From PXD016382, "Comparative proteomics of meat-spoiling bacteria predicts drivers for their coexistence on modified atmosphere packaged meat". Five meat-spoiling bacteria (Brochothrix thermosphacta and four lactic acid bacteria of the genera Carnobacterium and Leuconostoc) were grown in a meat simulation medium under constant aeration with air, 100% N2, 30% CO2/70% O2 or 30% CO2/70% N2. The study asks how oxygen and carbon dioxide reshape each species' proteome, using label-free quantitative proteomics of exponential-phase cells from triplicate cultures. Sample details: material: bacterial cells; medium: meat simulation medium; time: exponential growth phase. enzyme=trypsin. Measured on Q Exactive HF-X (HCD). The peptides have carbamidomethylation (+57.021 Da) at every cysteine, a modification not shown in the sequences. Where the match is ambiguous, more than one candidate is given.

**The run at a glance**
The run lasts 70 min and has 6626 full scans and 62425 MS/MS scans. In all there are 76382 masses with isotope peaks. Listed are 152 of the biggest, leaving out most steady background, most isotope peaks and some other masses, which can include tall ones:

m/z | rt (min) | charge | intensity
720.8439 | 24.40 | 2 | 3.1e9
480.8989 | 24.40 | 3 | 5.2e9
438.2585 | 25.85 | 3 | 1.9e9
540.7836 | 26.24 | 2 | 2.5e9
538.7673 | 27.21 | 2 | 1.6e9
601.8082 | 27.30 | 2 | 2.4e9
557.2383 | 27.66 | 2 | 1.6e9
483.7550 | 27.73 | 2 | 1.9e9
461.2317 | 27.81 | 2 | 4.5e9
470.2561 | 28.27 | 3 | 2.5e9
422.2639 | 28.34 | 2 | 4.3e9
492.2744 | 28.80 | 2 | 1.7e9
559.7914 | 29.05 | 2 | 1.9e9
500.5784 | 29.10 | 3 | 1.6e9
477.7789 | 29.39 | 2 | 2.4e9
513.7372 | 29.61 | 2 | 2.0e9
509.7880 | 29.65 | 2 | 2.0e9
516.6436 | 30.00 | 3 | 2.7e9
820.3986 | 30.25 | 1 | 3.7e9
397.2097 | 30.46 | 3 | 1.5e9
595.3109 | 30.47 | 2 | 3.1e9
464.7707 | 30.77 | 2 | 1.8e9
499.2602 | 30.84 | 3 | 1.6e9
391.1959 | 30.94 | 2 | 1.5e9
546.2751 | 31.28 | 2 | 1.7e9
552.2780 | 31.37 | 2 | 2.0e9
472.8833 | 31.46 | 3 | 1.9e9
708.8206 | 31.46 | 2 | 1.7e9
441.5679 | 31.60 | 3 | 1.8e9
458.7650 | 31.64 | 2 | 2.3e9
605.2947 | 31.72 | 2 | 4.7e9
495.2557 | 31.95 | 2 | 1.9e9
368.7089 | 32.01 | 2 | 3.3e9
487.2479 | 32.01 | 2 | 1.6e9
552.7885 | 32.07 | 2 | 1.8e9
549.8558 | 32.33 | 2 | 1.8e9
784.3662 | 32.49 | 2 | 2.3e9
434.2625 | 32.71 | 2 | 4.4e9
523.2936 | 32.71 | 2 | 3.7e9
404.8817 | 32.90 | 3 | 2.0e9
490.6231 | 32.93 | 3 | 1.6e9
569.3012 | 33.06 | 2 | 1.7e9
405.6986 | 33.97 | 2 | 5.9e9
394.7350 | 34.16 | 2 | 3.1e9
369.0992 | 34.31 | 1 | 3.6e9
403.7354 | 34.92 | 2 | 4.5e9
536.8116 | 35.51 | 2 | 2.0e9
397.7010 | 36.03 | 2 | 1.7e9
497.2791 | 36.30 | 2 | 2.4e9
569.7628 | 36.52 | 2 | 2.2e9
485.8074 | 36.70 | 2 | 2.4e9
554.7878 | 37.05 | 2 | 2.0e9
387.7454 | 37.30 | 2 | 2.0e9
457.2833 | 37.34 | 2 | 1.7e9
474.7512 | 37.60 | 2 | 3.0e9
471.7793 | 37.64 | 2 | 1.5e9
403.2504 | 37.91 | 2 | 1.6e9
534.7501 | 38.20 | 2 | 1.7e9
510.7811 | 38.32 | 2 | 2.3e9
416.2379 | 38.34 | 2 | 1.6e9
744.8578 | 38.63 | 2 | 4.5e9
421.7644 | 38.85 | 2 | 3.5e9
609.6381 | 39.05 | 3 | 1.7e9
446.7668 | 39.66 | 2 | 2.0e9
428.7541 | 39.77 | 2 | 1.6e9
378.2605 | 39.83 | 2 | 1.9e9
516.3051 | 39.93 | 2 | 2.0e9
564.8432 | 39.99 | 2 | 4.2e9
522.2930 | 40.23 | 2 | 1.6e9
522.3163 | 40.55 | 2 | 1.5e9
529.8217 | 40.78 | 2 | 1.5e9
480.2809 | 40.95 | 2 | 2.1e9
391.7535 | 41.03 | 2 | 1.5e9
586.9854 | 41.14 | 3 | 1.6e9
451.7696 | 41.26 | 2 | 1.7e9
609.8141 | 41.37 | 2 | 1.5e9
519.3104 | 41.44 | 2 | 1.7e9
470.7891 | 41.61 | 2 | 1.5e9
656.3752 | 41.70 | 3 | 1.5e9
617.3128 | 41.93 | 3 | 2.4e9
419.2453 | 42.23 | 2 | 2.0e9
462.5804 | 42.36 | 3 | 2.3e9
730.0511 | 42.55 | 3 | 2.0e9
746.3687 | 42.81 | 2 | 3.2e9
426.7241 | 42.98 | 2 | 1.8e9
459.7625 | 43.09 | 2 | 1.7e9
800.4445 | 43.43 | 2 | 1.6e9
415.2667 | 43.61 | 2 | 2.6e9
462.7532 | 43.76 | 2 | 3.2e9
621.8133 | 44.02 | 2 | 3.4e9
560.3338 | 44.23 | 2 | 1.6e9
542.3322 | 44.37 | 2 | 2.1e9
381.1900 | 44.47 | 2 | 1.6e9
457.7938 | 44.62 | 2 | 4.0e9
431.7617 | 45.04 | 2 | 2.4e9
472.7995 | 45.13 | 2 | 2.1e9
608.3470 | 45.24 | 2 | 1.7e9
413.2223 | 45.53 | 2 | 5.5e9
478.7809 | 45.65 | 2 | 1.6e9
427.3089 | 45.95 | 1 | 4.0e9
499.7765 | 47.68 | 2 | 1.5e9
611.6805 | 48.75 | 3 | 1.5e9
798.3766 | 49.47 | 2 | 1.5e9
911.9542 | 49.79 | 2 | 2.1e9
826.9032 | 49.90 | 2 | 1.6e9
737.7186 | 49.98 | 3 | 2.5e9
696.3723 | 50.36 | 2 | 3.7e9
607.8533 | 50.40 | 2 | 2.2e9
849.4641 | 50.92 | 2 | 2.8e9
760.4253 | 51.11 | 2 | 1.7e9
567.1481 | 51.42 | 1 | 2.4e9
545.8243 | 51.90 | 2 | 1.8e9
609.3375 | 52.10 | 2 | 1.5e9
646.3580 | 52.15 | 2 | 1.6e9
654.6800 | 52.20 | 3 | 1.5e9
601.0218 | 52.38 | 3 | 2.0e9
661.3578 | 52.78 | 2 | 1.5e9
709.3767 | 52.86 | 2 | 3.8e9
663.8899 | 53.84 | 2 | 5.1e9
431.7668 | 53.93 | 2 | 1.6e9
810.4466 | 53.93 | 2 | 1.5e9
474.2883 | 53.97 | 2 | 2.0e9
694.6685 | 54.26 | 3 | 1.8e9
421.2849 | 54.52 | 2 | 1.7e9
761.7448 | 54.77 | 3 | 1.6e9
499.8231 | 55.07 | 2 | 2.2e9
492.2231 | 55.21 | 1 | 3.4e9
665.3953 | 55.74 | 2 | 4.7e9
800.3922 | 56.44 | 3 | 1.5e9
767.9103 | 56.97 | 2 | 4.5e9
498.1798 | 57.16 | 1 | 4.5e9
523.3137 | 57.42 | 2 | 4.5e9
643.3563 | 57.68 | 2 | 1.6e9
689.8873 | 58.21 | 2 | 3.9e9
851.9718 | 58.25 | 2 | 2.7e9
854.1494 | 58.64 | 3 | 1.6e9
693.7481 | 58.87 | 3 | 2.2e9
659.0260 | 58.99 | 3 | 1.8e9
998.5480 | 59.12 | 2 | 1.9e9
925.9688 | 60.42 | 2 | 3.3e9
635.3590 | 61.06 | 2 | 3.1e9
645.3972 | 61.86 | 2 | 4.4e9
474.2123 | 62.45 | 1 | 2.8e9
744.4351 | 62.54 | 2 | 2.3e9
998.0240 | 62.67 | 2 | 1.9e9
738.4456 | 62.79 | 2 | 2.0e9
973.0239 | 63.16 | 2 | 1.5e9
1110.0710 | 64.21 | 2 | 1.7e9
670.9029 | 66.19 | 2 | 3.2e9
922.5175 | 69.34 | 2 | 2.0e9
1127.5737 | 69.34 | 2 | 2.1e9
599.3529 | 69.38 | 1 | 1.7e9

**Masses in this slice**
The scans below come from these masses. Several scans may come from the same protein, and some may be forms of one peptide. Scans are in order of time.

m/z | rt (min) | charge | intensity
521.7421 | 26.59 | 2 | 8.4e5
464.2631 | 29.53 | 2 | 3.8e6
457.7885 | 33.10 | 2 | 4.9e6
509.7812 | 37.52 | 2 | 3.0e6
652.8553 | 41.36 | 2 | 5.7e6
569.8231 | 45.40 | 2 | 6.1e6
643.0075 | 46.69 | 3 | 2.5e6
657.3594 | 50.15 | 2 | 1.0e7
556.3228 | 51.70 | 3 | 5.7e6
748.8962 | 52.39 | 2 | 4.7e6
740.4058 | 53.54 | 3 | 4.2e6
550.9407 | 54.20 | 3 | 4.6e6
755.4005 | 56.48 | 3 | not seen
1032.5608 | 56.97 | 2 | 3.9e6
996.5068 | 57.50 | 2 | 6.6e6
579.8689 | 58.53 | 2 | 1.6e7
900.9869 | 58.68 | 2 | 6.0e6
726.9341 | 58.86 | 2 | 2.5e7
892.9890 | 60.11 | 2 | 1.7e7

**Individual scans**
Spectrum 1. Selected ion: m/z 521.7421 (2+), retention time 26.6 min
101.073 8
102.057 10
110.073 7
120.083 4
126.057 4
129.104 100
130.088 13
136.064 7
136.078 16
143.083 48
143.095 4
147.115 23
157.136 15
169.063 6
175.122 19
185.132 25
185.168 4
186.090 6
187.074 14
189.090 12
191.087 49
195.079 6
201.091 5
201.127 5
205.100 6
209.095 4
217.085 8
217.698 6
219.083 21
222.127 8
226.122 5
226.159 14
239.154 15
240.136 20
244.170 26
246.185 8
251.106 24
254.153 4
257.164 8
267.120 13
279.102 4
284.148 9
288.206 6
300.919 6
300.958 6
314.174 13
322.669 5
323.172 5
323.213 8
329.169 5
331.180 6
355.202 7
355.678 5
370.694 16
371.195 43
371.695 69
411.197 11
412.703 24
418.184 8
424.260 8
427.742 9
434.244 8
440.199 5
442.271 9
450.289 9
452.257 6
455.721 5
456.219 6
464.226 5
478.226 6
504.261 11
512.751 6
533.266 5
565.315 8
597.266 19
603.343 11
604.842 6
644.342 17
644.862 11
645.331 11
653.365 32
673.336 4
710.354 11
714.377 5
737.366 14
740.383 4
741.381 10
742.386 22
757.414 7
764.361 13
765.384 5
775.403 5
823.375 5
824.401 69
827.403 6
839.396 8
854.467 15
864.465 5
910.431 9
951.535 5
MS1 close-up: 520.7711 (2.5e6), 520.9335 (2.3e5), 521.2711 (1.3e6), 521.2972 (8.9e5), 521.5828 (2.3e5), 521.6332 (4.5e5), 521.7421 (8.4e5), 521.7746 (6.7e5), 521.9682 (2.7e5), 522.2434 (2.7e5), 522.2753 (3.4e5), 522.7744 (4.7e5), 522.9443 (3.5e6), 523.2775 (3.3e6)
Proposed sequence: SMSGDDFKR (99%)
From: SNF2 helicase associated domain-containing protein (RAK27_05720, A0AAW9JRB4)
Explained peaks: 120.083 -> immonium F, 175.122 -> y1, 191.087 -> a2, 219.083 -> b2, 412.703 -> y7^2, 450.289 -> y3, 478.226 -> y8^2, 565.315 -> y4, 737.366 -> y6, 824.401 -> y7

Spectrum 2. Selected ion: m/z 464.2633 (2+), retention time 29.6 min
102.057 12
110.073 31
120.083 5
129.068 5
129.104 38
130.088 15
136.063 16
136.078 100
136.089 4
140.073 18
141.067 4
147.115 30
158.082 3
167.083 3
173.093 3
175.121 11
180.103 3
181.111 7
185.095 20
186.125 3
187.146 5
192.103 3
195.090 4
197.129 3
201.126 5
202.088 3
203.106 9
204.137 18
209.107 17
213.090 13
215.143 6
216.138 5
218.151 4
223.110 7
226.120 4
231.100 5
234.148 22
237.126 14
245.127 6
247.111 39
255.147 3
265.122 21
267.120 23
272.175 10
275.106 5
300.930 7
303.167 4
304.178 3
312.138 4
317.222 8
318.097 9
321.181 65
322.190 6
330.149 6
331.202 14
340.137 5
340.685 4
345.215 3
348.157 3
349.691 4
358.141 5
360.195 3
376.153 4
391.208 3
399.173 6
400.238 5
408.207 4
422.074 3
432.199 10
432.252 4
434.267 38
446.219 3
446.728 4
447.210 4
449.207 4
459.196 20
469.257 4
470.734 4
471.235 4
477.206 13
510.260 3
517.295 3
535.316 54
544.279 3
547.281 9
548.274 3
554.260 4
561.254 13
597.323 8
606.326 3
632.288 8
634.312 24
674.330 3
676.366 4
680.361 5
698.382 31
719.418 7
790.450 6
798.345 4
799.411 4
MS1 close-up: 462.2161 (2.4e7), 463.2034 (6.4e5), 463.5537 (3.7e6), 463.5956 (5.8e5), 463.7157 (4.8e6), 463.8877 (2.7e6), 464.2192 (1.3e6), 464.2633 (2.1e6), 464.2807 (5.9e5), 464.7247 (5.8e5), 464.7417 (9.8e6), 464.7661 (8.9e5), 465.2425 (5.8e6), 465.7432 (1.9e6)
Proposed sequence: HAIFQPSK (99%)
From: SNF2 helicase associated domain-containing protein (RAK27_05720, A0AAW9JRB4)
Explained peaks: 110.073 -> immonium H, 120.083 -> immonium F, 129.104 -> y1-H2O, 130.088 -> y1-NH3, 147.115 -> y1, 181.111 -> a2, 209.107 -> b2, 216.138 -> y2-H2O, 234.148 -> y2, 304.178 -> b3-H2O, 322.190 -> b3, 331.202 -> y3, 391.208 -> b7^2, 469.257 -> b4, 597.323 -> b5, 676.366 -> b6-H2O, 719.418 -> y6, 790.450 -> y7
Probable co-eluting peptide: EYSDDLGK, charge 2, m/z 463.72; its peaks: 204.137 -> y2, 317.222 -> y3, 432.252 -> y4, 547.281 -> y5, 634.312 -> y6

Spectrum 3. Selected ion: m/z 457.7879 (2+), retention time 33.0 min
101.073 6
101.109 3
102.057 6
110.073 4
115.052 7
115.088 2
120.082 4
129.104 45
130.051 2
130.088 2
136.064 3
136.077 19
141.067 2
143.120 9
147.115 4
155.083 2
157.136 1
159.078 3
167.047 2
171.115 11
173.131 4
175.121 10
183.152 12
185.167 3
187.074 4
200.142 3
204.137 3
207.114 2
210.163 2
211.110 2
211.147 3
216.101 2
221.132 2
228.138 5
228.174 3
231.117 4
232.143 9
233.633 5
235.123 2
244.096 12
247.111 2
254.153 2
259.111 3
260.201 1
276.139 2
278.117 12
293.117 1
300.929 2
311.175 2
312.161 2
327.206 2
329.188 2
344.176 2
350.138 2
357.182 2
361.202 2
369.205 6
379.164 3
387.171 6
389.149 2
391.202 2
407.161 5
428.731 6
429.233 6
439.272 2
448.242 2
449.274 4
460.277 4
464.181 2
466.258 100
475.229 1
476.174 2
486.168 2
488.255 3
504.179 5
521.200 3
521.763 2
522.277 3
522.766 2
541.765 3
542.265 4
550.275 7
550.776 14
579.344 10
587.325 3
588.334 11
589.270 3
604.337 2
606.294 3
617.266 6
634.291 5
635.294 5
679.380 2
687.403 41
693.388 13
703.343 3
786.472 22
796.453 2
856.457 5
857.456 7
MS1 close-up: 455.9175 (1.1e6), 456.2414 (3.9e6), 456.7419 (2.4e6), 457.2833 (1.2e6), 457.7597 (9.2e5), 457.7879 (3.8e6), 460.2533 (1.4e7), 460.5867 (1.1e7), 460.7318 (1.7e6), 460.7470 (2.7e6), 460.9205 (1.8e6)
Proposed sequence: KVVQVWR (99%)
From: SNF2 helicase associated domain-containing protein (RAK27_05720, A0AAW9JRB4)
Explained peaks: 101.073 -> immonium Q, 101.109 -> a1, 175.121 -> y1, 210.163 -> b2-H2O, 211.147 -> b2-NH3, 228.174 -> b2, 344.176 -> y2-NH3, 361.202 -> y2, 449.274 -> p-NH3^2, 460.277 -> y3, 588.334 -> y4, 687.403 -> y5, 786.472 -> y6

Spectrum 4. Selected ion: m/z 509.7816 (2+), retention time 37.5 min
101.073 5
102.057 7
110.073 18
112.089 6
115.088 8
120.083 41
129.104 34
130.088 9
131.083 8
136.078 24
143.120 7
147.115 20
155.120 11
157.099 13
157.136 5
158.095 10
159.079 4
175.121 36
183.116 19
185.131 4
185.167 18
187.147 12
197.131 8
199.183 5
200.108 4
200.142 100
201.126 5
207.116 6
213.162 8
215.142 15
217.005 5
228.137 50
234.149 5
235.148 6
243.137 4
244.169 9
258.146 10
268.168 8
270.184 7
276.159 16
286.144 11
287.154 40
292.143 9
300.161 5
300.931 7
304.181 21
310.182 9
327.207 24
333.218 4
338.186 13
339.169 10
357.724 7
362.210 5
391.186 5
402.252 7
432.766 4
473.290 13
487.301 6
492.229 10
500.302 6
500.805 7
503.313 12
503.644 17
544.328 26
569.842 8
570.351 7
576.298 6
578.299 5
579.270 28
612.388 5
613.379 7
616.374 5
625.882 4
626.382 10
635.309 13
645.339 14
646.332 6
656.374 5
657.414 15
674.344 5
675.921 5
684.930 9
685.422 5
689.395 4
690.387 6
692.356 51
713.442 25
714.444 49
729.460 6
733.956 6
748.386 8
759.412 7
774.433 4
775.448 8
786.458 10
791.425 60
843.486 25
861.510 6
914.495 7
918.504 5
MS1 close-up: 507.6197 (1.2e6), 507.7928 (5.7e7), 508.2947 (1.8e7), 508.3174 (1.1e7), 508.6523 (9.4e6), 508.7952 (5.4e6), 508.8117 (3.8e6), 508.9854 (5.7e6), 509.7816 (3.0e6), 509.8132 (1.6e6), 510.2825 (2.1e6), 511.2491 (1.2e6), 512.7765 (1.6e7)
Proposed sequence: NLVLSTDEK (99%)
From: SNF2 helicase associated domain-containing protein (RAK27_05720, A0AAW9JRB4)
Explained peaks: 102.057 -> immonium E, 129.104 -> y1-H2O, 130.088 -> y1-NH3, 147.115 -> y1, 200.142 -> a2, 228.137 -> b2, 258.146 -> y2-H2O, 276.159 -> y2, 310.182 -> b3-NH3, 327.207 -> b3, 391.186 -> y3, 579.270 -> y5, 674.344 -> y6-H2O, 692.356 -> y6, 791.425 -> y7

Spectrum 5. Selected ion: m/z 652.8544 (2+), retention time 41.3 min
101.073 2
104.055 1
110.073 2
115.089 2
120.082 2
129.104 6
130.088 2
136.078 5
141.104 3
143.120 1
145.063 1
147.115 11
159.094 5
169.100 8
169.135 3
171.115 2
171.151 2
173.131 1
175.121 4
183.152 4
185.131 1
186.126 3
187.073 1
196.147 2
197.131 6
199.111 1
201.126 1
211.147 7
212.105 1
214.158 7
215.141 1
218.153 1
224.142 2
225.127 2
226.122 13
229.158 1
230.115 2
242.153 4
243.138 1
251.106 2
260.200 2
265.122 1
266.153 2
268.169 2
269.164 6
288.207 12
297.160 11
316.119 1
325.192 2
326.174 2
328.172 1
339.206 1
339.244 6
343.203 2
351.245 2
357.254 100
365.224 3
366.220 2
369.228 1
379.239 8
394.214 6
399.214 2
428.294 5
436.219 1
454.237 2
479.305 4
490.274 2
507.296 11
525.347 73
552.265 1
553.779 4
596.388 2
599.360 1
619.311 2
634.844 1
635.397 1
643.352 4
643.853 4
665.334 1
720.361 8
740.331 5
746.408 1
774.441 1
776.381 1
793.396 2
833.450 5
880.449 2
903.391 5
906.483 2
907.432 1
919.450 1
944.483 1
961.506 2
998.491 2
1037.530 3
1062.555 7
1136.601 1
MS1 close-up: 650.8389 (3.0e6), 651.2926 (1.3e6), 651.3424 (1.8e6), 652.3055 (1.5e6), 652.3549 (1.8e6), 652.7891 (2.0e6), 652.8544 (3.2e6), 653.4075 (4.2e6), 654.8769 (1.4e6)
Proposed sequence: QLTQLTESDIR as its M+1 isotope (99%)
From: SNF2 helicase associated domain-containing protein (RAK27_05720, A0AAW9JRB4)
Explained peaks: 101.073 -> a1, 175.121 -> y1, 214.158 -> a2, 224.142 -> b2-H2O, 225.127 -> b2-NH3, 242.153 -> b2, 288.207 -> y2, 325.192 -> b3-H2O, 326.174 -> b3-NH3, 343.203 -> b3, 454.237 -> b4-NH3, 619.311 -> y5, 643.352 -> p-H2O^2, 643.853 -> p-H2O^2 M+1, 720.361 -> y6, 833.450 -> y7, 944.483 -> y8-NH3, 961.506 -> y8, 998.491 -> b9-H2O, 1062.555 -> y9

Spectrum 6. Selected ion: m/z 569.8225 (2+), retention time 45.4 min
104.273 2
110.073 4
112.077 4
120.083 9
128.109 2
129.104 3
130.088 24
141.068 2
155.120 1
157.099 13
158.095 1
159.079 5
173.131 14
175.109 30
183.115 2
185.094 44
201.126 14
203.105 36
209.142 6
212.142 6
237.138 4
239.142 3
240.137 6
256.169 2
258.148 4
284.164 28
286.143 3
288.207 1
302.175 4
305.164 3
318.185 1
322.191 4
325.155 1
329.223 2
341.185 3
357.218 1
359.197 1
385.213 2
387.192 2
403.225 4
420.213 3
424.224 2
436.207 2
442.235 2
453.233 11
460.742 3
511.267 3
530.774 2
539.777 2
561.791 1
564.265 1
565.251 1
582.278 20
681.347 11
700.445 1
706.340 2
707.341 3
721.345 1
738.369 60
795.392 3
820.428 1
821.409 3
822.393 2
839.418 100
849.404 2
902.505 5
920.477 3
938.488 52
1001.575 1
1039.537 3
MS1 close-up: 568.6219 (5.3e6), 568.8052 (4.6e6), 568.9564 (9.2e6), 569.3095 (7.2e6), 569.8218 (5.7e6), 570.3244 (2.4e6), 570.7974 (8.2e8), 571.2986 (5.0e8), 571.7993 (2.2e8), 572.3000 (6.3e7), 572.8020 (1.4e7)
Proposed sequence: HVSDVLAELR (35%)
From: SNF2 helicase associated domain-containing protein (RAK27_05720, A0AAW9JRB4), if the peptide is right
Explained peaks: 110.073 -> immonium H, 158.095 -> y1-NH3, 209.142 -> a2, 237.138 -> b2, 288.207 -> y2, 700.445 -> y6, 902.505 -> y8, 1001.575 -> y9

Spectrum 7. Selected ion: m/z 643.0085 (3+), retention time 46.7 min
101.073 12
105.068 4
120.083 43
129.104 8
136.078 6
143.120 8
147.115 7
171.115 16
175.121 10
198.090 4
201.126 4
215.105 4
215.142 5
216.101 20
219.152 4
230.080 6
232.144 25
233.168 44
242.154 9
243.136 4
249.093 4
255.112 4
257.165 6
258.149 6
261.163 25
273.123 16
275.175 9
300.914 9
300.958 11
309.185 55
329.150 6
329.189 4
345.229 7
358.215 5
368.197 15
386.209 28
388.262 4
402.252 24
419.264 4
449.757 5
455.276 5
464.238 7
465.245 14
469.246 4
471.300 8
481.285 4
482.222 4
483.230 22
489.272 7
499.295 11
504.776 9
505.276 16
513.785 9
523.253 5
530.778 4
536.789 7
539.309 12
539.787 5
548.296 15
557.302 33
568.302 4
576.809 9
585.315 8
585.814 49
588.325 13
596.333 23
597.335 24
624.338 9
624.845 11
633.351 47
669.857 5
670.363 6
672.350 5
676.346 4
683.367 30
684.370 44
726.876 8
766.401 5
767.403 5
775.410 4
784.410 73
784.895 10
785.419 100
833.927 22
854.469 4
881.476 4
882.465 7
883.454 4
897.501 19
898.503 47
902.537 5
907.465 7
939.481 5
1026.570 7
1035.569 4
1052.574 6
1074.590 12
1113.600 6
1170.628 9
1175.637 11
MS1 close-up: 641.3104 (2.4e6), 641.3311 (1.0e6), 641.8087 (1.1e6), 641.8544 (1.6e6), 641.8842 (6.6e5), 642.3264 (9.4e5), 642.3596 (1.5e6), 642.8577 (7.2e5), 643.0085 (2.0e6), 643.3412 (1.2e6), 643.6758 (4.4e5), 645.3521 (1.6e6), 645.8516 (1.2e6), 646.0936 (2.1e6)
Proposed sequence: LFVDNYTGDSGKLEQLK (80%) or LFVDNYTGDSGKLELQK (20%)
From: SNF2 helicase associated domain-containing protein (RAK27_05720, A0AAW9JRB4), if the peptide is right
Explained peaks (first sequence): 101.073 -> immonium Q, 120.083 -> immonium F, 129.104 -> y1-H2O, 136.078 -> immonium Y, 147.115 -> y1, 233.168 -> a2, 261.163 -> b2, 388.262 -> y3, 499.295 -> y4-H2O, 588.325 -> y11^2, 669.857 -> y12^2, 670.363 -> y12^2 M+1, 726.876 -> y13^2, 833.927 -> y15^2, 902.537 -> y8, 907.465 -> y16^2, 1074.590 -> y10, 1175.637 -> y11

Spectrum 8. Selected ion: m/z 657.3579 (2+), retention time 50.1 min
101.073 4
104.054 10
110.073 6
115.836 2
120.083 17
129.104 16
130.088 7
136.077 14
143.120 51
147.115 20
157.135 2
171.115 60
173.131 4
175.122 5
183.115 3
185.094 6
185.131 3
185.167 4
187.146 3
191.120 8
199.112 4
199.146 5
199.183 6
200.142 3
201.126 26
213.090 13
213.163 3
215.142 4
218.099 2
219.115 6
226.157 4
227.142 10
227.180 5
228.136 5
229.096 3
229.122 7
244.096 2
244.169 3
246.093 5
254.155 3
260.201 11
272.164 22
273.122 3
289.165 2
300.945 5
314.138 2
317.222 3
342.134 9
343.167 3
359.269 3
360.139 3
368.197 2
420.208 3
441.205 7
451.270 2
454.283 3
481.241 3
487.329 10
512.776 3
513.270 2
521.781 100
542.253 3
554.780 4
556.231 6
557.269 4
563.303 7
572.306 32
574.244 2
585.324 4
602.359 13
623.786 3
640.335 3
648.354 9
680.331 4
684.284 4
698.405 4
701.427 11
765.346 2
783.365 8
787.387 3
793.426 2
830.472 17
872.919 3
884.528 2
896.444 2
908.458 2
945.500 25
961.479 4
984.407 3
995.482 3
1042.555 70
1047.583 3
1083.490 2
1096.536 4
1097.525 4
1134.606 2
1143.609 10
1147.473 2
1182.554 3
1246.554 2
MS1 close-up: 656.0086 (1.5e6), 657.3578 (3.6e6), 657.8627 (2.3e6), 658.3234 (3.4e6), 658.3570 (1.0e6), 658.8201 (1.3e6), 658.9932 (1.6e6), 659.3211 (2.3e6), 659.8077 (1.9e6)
Proposed sequence: GITPDEVDQVLK (99%)
From: SNF2 helicase associated domain-containing protein (RAK27_05720, A0AAW9JRB4)
Explained peaks: 101.073 -> immonium Q, 129.104 -> y1-H2O, 130.088 -> y1-NH3, 143.120 -> a2, 147.115 -> y1, 171.115 -> b2, 185.094 -> internal PD-CO, 185.167 -> internal VL-CO, 187.146 -> internal IT-CO, 199.112 -> internal TP, 200.142 -> internal QV-CO, 201.126 -> internal EV-CO, 213.090 -> internal PD, 213.163 -> internal VL, 215.142 -> internal IT, 228.136 -> internal QV, 229.122 -> internal EV, 244.096 -> internal DQ, 244.169 -> a3, 254.155 -> b3-H2O, 260.201 -> y2, 272.164 -> b3, 314.138 -> internal TPD, 342.134 -> internal PDE, 343.167 -> internal VDQ, 359.269 -> y3, 441.205 -> internal PDEV, 487.329 -> y4, 512.776 -> y9-H2O^2, 513.270 -> y9-NH3^2, 521.781 -> y9^2, 556.231 -> internal PDEVD, 563.303 -> y10-H2O^2, 572.306 -> y10^2, 602.359 -> y5, 648.354 -> p-H2O^2, 701.427 -> y6, 830.472 -> y7, 945.500 -> y8, 1042.555 -> y9, 1143.609 -> y10

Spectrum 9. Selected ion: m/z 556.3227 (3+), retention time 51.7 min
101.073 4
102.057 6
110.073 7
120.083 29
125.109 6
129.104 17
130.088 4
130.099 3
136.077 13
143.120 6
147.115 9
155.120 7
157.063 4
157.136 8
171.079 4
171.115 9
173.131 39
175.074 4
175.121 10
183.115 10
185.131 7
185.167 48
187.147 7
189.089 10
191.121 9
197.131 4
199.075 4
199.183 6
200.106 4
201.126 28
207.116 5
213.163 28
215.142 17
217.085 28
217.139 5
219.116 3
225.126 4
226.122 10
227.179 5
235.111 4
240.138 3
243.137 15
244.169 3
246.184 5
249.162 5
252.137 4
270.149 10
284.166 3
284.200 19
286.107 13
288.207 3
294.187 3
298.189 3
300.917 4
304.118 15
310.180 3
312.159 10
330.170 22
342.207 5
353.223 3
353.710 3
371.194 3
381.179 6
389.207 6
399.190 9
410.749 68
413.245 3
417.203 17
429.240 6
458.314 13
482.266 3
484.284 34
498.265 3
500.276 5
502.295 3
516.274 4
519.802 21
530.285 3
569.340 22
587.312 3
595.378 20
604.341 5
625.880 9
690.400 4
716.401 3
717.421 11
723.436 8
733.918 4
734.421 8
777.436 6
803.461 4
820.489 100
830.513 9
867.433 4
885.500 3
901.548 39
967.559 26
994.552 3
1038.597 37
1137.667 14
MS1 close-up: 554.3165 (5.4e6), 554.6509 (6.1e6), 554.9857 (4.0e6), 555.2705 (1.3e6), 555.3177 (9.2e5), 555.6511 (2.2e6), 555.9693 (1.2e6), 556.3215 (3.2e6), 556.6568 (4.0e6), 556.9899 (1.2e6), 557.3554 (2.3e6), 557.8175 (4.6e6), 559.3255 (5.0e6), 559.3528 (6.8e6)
Proposed sequence: SELSIEYKIEIKSK (55%)
From: a variant or close relative of SNF2 helicase associated domain-containing protein (RAK27_05720, A0AAW9JRB4), if the peptide is right
Explained peaks: 102.057 -> immonium E, 129.104 -> y1-H2O, 130.088 -> y1-NH3, 136.077 -> immonium Y, 147.115 -> y1, 189.089 -> a2, 199.075 -> b2-H2O, 217.085 -> b2, 312.159 -> b3-H2O, 330.170 -> b3, 389.207 -> a4, 399.190 -> b4-H2O, 417.203 -> b4, 502.295 -> a5, 530.285 -> b5, 569.340 -> y9^2, 625.880 -> y10^2, 717.421 -> y12-NH3^2, 1137.667 -> y9

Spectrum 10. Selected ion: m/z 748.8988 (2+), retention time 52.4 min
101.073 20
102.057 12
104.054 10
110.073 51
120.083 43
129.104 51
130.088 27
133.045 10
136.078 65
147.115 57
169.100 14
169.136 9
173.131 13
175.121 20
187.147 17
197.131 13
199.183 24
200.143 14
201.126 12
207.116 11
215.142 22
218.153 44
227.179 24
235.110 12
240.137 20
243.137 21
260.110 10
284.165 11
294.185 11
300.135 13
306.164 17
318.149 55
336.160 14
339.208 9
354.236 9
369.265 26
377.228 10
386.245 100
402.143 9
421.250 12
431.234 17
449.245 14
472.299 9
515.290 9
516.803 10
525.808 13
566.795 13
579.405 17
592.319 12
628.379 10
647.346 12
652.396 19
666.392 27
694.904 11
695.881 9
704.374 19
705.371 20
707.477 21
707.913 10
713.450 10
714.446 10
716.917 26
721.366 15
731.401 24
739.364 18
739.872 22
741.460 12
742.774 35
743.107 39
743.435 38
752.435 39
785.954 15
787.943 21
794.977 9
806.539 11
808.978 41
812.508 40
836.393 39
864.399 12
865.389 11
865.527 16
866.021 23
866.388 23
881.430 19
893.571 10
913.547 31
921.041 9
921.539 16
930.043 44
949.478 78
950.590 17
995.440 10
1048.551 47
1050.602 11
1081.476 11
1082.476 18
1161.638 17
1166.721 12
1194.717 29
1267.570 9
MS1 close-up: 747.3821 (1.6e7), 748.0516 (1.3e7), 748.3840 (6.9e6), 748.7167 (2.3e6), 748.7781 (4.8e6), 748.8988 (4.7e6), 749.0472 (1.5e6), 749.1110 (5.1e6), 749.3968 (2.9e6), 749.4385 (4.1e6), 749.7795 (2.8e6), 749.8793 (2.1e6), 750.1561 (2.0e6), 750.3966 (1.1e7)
Proposed sequence: FSTLVLDESQMVK (99%)
From: SNF2 helicase associated domain-containing protein (RAK27_05720, A0AAW9JRB4)
Explained peaks: 101.073 -> immonium Q, 102.057 -> immonium E, 104.054 -> immonium M, 120.083 -> immonium F, 129.104 -> y1-H2O, 130.088 -> y1-NH3, 147.115 -> y1, 207.116 -> a2, 235.110 -> b2, 318.149 -> b3-H2O, 336.160 -> b3, 377.228 -> y3, 421.250 -> a4, 431.234 -> b4-H2O, 449.245 -> b4, 592.319 -> y5, 721.366 -> y6, 836.393 -> y7, 949.478 -> y8, 1048.551 -> y9, 1161.638 -> y10
Probable co-eluting peptide: RVIPLQVSGPFHTALLEPAAK, charge 3, m/z 748.78; its peaks: 218.153 -> y2, 369.265 -> b3, 386.245 -> y4, 515.290 -> y5, 579.405 -> b5, 628.379 -> y6, 741.460 -> y7, 806.539 -> b7, 893.571 -> b8, 913.547 -> y9, 950.590 -> b9, 1050.602 -> y10, 1194.717 -> b11

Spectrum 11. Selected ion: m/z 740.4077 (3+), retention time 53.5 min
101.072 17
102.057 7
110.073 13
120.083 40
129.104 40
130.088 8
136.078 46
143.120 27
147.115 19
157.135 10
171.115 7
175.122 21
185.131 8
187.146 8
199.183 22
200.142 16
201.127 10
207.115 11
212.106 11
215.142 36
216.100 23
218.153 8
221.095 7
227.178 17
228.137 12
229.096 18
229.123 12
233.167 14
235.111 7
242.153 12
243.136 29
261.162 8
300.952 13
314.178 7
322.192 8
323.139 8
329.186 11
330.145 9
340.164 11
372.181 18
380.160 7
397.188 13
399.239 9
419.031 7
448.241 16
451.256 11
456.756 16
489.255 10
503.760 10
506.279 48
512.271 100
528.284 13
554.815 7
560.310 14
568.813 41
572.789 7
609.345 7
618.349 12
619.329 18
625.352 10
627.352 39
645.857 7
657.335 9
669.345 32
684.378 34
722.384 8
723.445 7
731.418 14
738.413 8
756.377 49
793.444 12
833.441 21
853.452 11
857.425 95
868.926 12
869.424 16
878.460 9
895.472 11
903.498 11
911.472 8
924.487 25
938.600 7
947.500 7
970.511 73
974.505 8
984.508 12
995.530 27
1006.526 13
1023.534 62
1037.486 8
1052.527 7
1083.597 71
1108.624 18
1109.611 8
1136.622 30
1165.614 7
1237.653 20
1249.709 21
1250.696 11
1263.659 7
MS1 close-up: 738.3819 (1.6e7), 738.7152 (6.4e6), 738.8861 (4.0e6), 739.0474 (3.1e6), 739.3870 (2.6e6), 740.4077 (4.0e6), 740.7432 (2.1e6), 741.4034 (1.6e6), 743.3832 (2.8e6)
Proposed sequence: RIEEVGPNQILITSYPSFR (99%)
From: SNF2 helicase associated domain-containing protein (RAK27_05720, A0AAW9JRB4)
Explained peaks: 101.072 -> immonium Q, 102.057 -> immonium E, 120.083 -> immonium F, 136.078 -> immonium Y, 175.122 -> y1, 187.146 -> internal IT-CO, 199.183 -> internal IL-CO, 201.127 -> internal EV-CO, 207.115 -> internal SF-CO, 212.106 -> internal PN, 215.142 -> internal IT, 227.178 -> internal IL, 229.123 -> internal EV, 235.111 -> internal SF, 242.153 -> internal QI, 314.178 -> b5^2, 322.192 -> y2, 340.164 -> internal PNQ, 397.188 -> internal GPNQ, 399.239 -> b3, 448.241 -> b8^2, 489.255 -> y4-NH3, 503.760 -> b9-NH3^2, 506.279 -> y4, 512.271 -> b9^2, 528.284 -> b4, 568.813 -> b10^2, 609.345 -> b5-H2O, 625.352 -> b11^2, 627.352 -> b5, 669.345 -> y5, 684.378 -> b6, 756.377 -> y6, 857.425 -> y7, 895.472 -> b8, 970.511 -> y8, 1023.534 -> b9, 1083.597 -> y9, 1108.624 -> a10, 1136.622 -> b10, 1249.709 -> b11
Probable co-eluting peptide: LEELAADYLSISR, charge 2, m/z 740.40; its peaks: 243.136 -> b2, 372.181 -> b3, 853.452 -> y7, 924.487 -> y8, 995.530 -> y9, 1237.653 -> y11

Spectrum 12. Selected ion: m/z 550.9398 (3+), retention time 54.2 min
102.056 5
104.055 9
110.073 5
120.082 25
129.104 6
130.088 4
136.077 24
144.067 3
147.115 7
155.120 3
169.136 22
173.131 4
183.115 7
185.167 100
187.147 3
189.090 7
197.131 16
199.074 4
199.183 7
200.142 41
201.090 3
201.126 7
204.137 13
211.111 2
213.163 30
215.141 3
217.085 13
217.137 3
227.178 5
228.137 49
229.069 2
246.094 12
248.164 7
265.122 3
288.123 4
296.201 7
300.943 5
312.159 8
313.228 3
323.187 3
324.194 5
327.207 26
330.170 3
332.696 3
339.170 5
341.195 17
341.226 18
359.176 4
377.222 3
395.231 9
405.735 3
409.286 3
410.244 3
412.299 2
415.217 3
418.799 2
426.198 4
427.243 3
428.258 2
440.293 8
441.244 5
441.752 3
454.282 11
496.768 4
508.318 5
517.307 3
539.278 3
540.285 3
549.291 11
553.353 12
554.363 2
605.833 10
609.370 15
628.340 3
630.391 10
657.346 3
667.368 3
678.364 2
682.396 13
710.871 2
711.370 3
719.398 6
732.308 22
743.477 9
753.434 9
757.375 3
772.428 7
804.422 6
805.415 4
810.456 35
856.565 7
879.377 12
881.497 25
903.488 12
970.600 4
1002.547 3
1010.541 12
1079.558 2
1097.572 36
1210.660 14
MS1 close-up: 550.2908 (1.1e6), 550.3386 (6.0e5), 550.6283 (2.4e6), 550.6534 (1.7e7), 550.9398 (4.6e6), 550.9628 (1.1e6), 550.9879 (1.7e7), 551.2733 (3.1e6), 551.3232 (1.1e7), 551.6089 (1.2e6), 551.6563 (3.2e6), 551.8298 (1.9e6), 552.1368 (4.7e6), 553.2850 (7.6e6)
Proposed sequence: MVRDDDFYTLFTK (99%)
From: SNF2 helicase associated domain-containing protein (RAK27_05720, A0AAW9JRB4)
Explained peaks: 104.055 -> immonium M, 120.082 -> immonium F, 129.104 -> y1-H2O, 130.088 -> y1-NH3, 136.077 -> immonium Y, 147.115 -> y1, 248.164 -> y2, 377.222 -> y3-H2O, 395.231 -> y3, 508.318 -> y4, 609.370 -> y5, 732.308 -> b6, 772.428 -> y6, 879.377 -> b7
Probable co-eluting peptide: VINLLSEAGAEVIHGK, charge 3, m/z 550.65; its peaks: 204.137 -> y2, 213.163 -> b2, 327.207 -> b3, 341.195 -> y3, 440.293 -> b4, 454.282 -> y4, 553.353 -> y5, 682.396 -> y6, 753.434 -> y7, 810.456 -> y8, 881.497 -> y9, 1010.541 -> y10, 1097.572 -> y11, 1210.660 -> y12

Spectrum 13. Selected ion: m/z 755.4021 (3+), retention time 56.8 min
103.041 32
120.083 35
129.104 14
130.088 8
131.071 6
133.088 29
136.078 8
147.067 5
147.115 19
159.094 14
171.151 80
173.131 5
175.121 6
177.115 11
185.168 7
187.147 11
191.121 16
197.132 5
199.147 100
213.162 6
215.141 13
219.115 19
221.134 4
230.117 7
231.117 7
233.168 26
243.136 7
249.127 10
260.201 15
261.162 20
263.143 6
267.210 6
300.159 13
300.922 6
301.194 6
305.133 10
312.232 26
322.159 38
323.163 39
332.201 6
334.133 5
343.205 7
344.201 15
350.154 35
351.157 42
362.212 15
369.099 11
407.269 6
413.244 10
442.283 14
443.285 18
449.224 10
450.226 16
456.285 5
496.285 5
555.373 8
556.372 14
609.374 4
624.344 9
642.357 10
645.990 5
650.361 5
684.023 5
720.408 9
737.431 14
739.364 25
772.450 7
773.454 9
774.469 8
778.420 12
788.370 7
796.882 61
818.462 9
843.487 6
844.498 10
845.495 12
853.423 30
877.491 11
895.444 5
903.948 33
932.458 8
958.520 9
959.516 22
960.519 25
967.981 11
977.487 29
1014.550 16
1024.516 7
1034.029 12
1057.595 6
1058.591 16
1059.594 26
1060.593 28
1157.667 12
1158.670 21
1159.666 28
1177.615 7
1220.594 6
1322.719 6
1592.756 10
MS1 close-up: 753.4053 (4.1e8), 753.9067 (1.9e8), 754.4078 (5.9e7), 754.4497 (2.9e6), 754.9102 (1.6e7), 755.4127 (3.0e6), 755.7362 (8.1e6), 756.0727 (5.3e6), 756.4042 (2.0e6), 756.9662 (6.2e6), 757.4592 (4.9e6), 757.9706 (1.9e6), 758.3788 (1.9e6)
Proposed sequence: VVIFTLNGDQYHVQNEFLK (90%)
From: Mechanosensitive ion channel family protein (RAK27_06815, A0AAW9K0I7)
Explained peaks: 120.083 -> immonium F, 129.104 -> y1-H2O, 130.088 -> y1-NH3, 136.078 -> immonium Y, 147.115 -> y1, 171.151 -> a2, 199.147 -> b2, 260.201 -> y2, 312.232 -> b3, 344.201 -> internal IFT-H2O, 362.212 -> internal IFT, 407.269 -> y3, 650.361 -> y5, 739.364 -> y12^2, 778.420 -> y6, 844.498 -> b8, 877.491 -> y7, 967.981 -> y16-H2O^2, 1014.550 -> y8, 1024.516 -> y17-H2O^2, 1177.615 -> y9

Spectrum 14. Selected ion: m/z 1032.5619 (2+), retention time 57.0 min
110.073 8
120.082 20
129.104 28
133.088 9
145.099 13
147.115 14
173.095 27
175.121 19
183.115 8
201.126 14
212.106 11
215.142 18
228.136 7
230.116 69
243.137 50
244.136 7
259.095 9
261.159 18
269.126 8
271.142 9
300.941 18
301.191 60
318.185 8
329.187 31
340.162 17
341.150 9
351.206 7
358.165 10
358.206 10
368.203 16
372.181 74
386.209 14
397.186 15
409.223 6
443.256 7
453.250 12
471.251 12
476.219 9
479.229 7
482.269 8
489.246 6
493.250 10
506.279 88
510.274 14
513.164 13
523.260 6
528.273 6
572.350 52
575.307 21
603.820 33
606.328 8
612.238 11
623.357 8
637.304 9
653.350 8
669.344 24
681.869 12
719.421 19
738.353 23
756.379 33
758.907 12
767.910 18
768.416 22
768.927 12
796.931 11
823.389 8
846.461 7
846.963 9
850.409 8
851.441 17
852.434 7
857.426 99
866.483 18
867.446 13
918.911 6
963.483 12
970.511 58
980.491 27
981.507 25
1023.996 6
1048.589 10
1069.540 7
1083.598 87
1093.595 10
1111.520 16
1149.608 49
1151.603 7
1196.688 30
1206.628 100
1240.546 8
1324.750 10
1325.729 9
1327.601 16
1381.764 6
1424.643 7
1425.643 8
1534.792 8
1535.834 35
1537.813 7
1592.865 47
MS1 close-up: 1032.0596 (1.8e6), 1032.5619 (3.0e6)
Proposed sequence: IEEVGPNQILITSYPSFR as its M+1 isotope (99%)
From: SNF2 helicase associated domain-containing protein (RAK27_05720, A0AAW9JRB4)
Explained peaks: 120.082 -> immonium F, 175.121 -> y1, 212.106 -> internal PN, 215.142 -> a2, 243.137 -> b2, 259.095 -> internal EE, 269.126 -> internal GPN, 358.165 -> internal EEV, 372.181 -> b3, 397.186 -> internal GPNQ, 409.223 -> y3, 443.256 -> a4, 453.250 -> internal PNQI, 471.251 -> b4, 489.246 -> y4-NH3, 506.279 -> y4, 528.273 -> b5, 669.344 -> y5, 756.379 -> y6, 796.931 -> y14^2, 850.409 -> b8-NH3, 857.426 -> y7, 963.483 -> b9-NH3, 970.511 -> y8, 1083.598 -> y9, 1093.595 -> b10, 1196.688 -> y10, 1324.750 -> y11, 1535.834 -> y13, 1592.865 -> y14

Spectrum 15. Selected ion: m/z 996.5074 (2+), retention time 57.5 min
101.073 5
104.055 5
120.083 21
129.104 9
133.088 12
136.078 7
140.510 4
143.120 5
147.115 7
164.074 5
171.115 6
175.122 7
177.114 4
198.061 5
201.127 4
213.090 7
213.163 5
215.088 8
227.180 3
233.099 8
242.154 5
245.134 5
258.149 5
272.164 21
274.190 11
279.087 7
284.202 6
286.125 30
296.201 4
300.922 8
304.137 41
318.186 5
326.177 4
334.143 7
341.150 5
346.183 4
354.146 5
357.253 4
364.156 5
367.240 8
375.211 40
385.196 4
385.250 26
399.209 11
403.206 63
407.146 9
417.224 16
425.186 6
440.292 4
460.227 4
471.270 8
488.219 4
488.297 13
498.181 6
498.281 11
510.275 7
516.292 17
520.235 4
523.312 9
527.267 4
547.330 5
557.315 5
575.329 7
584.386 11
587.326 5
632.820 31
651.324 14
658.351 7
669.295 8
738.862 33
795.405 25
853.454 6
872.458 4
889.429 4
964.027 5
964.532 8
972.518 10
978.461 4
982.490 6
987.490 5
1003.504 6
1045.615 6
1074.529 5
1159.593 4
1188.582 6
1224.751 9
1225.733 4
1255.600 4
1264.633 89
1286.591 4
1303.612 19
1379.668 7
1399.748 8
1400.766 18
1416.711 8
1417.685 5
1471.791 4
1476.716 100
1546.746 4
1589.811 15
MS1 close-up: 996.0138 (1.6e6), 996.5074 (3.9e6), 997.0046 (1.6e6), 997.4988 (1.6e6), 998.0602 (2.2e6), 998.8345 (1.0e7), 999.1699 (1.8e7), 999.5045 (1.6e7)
Proposed sequence: MTAVLPDPGQELTESFTR (99%)
From: SNF2 helicase associated domain-containing protein (RAK27_05720, A0AAW9JRB4)
Explained peaks: 101.073 -> immonium Q, 104.055 -> immonium M, 120.083 -> immonium F, 175.122 -> y1, 213.090 -> internal PD, 213.163 -> internal VL, 215.088 -> b2-H2O, 233.099 -> b2, 272.164 -> internal TAV, 284.202 -> internal AVL, 286.125 -> b3-H2O, 304.137 -> b3, 326.177 -> internal LPD, 364.156 -> internal ESF, 375.211 -> a4, 385.196 -> b4-H2O, 385.250 -> internal TAVL, 403.206 -> b4, 488.297 -> a5, 498.281 -> b5-H2O, 510.275 -> y4, 516.292 -> b5, 632.820 -> y11^2, 738.862 -> y13^2, 795.405 -> y14^2, 853.454 -> y7, 982.490 -> y8, 987.490 -> p-H2O^2, 1264.633 -> y11, 1379.668 -> y12, 1476.716 -> y13, 1589.811 -> y14
Probable co-eluting peptide: GLFSGLINNASDANINDVR, charge 2, m/z 995.51; its peaks: 171.115 -> b2, 274.190 -> y2, 318.186 -> b3, 575.329 -> b6, 1074.529 -> y10, 1188.582 -> y11

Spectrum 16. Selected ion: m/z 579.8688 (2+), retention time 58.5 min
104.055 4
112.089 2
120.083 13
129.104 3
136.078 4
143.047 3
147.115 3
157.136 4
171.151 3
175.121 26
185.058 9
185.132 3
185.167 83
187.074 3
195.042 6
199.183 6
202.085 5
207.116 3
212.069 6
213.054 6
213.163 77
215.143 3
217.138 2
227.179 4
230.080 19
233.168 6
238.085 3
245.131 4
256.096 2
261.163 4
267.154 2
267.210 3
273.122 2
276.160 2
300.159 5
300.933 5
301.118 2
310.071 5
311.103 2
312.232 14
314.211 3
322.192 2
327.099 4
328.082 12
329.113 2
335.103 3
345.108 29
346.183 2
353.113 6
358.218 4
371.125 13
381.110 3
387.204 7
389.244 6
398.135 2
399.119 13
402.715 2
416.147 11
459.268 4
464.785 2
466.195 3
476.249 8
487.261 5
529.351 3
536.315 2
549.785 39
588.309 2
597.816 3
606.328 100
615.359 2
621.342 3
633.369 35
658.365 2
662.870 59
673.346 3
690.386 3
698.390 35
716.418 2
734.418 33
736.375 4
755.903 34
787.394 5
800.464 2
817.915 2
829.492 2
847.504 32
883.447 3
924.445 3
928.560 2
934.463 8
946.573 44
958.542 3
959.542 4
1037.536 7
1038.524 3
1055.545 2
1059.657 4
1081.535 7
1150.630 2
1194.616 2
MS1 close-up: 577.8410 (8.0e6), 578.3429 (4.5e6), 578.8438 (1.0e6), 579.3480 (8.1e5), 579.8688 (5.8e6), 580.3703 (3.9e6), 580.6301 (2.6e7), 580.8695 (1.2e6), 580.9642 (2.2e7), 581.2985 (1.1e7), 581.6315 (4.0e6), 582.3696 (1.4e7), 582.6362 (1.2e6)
Proposed sequence: VLVITPFLEK (99%)
From: SNF2 helicase associated domain-containing protein (RAK27_05720, A0AAW9JRB4)
Explained peaks: 120.083 -> immonium F, 129.104 -> y1-H2O, 147.115 -> y1, 185.167 -> a2, 213.163 -> b2, 276.160 -> y2, 312.232 -> b3, 314.211 -> internal VIT, 346.183 -> internal TPF, 358.218 -> internal PFL, 389.244 -> y3, 459.268 -> internal ITPF, 464.785 -> y8-H2O^2, 487.261 -> internal PFLE, 536.315 -> y4, 615.359 -> y5-H2O, 633.369 -> y5, 734.418 -> y6, 829.492 -> y7-H2O, 847.504 -> y7, 928.560 -> y8-H2O, 946.573 -> y8, 1059.657 -> y9

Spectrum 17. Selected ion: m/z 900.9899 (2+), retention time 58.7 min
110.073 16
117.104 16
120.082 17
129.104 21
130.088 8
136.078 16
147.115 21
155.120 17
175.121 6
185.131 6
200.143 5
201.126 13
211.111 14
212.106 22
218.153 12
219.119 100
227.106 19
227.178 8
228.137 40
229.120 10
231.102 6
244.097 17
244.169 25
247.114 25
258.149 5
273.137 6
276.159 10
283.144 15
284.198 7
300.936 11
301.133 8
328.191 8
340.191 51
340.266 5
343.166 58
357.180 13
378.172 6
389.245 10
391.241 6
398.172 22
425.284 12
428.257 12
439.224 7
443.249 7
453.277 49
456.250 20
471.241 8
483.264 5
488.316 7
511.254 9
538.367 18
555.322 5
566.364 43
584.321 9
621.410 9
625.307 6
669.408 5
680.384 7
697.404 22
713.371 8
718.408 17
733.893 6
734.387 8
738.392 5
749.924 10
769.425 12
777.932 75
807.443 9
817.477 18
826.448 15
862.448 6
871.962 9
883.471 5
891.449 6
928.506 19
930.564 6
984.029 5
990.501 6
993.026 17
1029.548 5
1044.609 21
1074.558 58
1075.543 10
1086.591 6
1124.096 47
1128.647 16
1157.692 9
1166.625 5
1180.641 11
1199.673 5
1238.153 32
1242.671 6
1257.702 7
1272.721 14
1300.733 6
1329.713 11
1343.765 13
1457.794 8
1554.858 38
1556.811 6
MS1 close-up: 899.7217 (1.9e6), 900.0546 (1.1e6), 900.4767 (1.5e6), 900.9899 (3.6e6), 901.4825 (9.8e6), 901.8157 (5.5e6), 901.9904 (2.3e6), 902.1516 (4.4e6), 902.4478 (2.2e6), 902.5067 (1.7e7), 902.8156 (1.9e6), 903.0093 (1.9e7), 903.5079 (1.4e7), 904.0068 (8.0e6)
Proposed sequence: M[Oxidation]VPNADINLVTEVIEK (99%)
From: Mechanosensitive ion channel family protein (RAK27_06815, A0AAW9K0I7)
Explained peaks: 129.104 -> y1-H2O, 130.088 -> y1-NH3, 147.115 -> y1, 219.119 -> a2, 247.114 -> b2, 258.149 -> y2-H2O, 276.159 -> y2, 283.144 -> internal PNA, 343.166 -> internal DIN, 389.245 -> y3, 398.172 -> internal PNAD, 428.257 -> internal NLVT, 456.250 -> internal DINL, 488.316 -> y4, 511.254 -> internal PNADI, 625.307 -> internal PNADIN, 718.408 -> y6, 769.425 -> y14-NH3^2, 777.932 -> y14^2, 817.477 -> y7, 930.564 -> y8, 1044.609 -> y9, 1157.692 -> y10, 1272.721 -> y11, 1343.765 -> y12, 1457.794 -> y13, 1554.858 -> y14

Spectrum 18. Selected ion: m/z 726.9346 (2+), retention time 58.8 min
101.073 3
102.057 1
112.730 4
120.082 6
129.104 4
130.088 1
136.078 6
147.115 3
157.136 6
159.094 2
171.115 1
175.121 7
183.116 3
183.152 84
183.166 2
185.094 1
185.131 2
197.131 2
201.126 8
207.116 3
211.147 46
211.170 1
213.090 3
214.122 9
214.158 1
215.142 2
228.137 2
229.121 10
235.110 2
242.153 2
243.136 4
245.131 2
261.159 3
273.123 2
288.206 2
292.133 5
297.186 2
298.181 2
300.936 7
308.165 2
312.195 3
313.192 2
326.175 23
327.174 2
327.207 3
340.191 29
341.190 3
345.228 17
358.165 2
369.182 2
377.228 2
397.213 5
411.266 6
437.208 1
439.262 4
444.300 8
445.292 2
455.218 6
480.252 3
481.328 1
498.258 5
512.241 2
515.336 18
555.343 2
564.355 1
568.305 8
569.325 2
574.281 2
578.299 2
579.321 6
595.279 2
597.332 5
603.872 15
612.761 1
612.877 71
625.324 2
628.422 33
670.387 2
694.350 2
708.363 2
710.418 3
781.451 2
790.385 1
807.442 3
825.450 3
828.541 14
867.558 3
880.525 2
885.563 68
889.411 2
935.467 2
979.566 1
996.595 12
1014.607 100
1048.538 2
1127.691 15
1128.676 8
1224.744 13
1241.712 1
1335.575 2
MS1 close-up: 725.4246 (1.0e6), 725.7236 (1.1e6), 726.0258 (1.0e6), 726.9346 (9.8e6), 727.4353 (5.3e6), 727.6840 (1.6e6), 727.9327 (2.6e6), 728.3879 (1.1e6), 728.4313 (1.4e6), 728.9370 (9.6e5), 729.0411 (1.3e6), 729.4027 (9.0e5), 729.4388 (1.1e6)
Proposed sequence: LDPIEGTVIAVGLR (99%)
From: Mechanosensitive ion channel family protein (RAK27_06815, A0AAW9K0I7)
Explained peaks: 102.057 -> immonium E, 157.136 -> internal IA-CO, 171.115 -> internal AV, 175.121 -> y1, 183.152 -> internal PI-CO, 185.094 -> internal DP-CO, 185.131 -> internal IA, 201.126 -> a2, 211.147 -> internal PI, 213.090 -> internal DP, 215.142 -> internal IE-CO, 228.137 -> internal AVG, 229.121 -> b2, 243.136 -> internal IE, 288.206 -> y2, 298.181 -> a3, 308.165 -> b3-H2O, 326.175 -> b3, 340.191 -> internal PIE, 345.228 -> y3, 397.213 -> internal PIEG, 411.266 -> a4, 439.262 -> b4, 444.300 -> y4, 455.218 -> internal DPIE, 515.336 -> y5, 555.343 -> y11-H2O^2, 564.355 -> y11^2, 568.305 -> b5, 597.332 -> a6, 603.872 -> y12-H2O^2, 612.877 -> y12^2, 625.324 -> b6, 628.422 -> y6, 670.387 -> y13^2, 708.363 -> b7-H2O, 807.442 -> b8-H2O, 825.450 -> b8, 828.541 -> y8, 867.558 -> y9-H2O, 885.563 -> y9, 996.595 -> y10-H2O, 1014.607 -> y10, 1127.691 -> y11, 1224.744 -> y12

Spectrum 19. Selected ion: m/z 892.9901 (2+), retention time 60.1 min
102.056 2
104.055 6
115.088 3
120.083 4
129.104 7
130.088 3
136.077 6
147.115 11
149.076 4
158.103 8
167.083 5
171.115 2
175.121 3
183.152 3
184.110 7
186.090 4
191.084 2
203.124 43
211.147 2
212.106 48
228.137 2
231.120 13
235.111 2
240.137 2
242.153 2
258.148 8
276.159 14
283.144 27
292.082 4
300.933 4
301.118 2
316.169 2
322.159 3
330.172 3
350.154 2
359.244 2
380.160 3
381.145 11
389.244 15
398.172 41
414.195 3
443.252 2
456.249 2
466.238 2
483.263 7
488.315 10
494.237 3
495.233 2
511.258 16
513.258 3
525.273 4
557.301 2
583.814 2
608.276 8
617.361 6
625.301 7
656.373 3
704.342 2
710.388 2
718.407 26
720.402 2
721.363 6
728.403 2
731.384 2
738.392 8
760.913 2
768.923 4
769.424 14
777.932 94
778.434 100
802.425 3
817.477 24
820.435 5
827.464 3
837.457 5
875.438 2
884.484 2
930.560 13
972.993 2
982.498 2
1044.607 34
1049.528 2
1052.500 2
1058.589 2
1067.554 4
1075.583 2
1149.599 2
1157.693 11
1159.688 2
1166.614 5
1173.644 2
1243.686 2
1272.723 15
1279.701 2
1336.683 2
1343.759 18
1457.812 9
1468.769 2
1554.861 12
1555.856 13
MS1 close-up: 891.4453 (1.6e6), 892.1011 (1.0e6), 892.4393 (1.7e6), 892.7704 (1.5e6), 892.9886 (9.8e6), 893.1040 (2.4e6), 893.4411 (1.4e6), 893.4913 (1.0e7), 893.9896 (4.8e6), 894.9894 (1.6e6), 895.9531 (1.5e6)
Relative to scan 17, this peptide measures about 16.00 Da lighter. Recurring here: that scan's y8, y9, y10, y11, y12, y13, y14 and y14^2. Moved by the same mass: scan 17's b2 to 231.120.
Proposed sequence: MVPNADINLVTEVIEK (99%)
From: Mechanosensitive ion channel family protein (RAK27_06815, A0AAW9K0I7)
Explained peaks: 102.056 -> immonium E, 104.055 -> immonium M, 129.104 -> y1-H2O, 130.088 -> y1-NH3, 147.115 -> y1, 184.110 -> internal PN-CO, 186.090 -> internal NA, 203.124 -> a2, 212.106 -> internal PN, 228.137 -> internal IN, 231.120 -> b2, 258.148 -> y2-H2O, 276.159 -> y2, 283.144 -> internal PNA, 301.118 -> internal NAD, 330.172 -> internal VTE, 389.244 -> y3, 398.172 -> internal PNAD, 456.249 -> internal DINL, 488.315 -> y4, 511.258 -> internal PNADI, 513.258 -> b5, 617.361 -> y5, 625.301 -> internal PNADIN, 718.407 -> y6, 720.402 -> y13-H2O^2, 768.923 -> y14-H2O^2, 769.424 -> y14-NH3^2, 777.932 -> y14^2, 778.434 -> y14^2 M+1, 817.477 -> y7, 827.464 -> y15^2, 884.484 -> p-NH3^2, 930.560 -> y8, 1044.607 -> y9, 1157.693 -> y10, 1272.723 -> y11, 1343.759 -> y12, 1457.812 -> y13, 1554.861 -> y14, 1555.856 -> y14 M+1

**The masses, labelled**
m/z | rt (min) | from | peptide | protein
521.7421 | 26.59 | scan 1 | SMSGDDFKR | SNF2 helicase associated domain-containing protein (A0AAW9JRB4)
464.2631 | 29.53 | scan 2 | HAIFQPSK | SNF2 helicase associated domain-containing protein (A0AAW9JRB4)
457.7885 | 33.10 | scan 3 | KVVQVWR | SNF2 helicase associated domain-containing protein (A0AAW9JRB4)
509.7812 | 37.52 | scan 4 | NLVLSTDEK | SNF2 helicase associated domain-containing protein (A0AAW9JRB4)
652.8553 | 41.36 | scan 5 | QLTQLTESDIR as its M+1 isotope | SNF2 helicase associated domain-containing protein (A0AAW9JRB4)
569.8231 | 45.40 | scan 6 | HVSDVLAELR (only a guess) | SNF2 helicase associated domain-containing protein (A0AAW9JRB4), if the peptide is right
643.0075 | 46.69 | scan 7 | LFVDNYTGDSGKLEQLK (uncertain) | SNF2 helicase associated domain-containing protein (A0AAW9JRB4), if the peptide is right
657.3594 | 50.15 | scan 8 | GITPDEVDQVLK | SNF2 helicase associated domain-containing protein (A0AAW9JRB4)
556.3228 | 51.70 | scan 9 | SELSIEYKIEIKSK (uncertain) | a variant or close relative of SNF2 helicase associated domain-containing protein (A0AAW9JRB4), if the peptide is right
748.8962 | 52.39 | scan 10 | FSTLVLDESQMVK | SNF2 helicase associated domain-containing protein (A0AAW9JRB4)
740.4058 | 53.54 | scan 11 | RIEEVGPNQILITSYPSFR | SNF2 helicase associated domain-containing protein (A0AAW9JRB4)
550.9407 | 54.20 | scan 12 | MVRDDDFYTLFTK | SNF2 helicase associated domain-containing protein (A0AAW9JRB4)
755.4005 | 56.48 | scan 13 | VVIFTLNGDQYHVQNEFLK | Mechanosensitive ion channel family protein (A0AAW9K0I7)
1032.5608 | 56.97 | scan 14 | IEEVGPNQILITSYPSFR as its M+1 isotope | SNF2 helicase associated domain-containing protein (A0AAW9JRB4)
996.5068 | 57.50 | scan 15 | MTAVLPDPGQELTESFTR | SNF2 helicase associated domain-containing protein (A0AAW9JRB4)
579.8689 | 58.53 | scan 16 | VLVITPFLEK | SNF2 helicase associated domain-containing protein (A0AAW9JRB4)
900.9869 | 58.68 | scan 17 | M[Oxidation]VPNADINLVTEVIEK | Mechanosensitive ion channel family protein (A0AAW9K0I7)
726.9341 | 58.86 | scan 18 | LDPIEGTVIAVGLR | Mechanosensitive ion channel family protein (A0AAW9K0I7)
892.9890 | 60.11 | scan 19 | MVPNADINLVTEVIEK | Mechanosensitive ion channel family protein (A0AAW9K0I7)

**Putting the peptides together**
- Scans 1, 2, 3, 4, 5, 8, 10, 11, 12, 14, 15 and 16: 12 peptides of SNF2 helicase associated domain-containing protein (RAK27_05720, A0AAW9JRB4). These scans cover residues 22-31, 96-113, 312-319, 402-410, 451-463, 511-522, 710-728, 739-751, 863-871, 1017-1023 and 1058-1068 of its 1075 residues. Scans 6, 7 and 9 may belong here too.
- Scans 13, 17, 18 and 19: 3 peptides of Mechanosensitive ion channel family protein (RAK27_06815, A0AAW9K0I7). These scans cover residues 161-174, 212-227 and 260-278 of its 300 residues.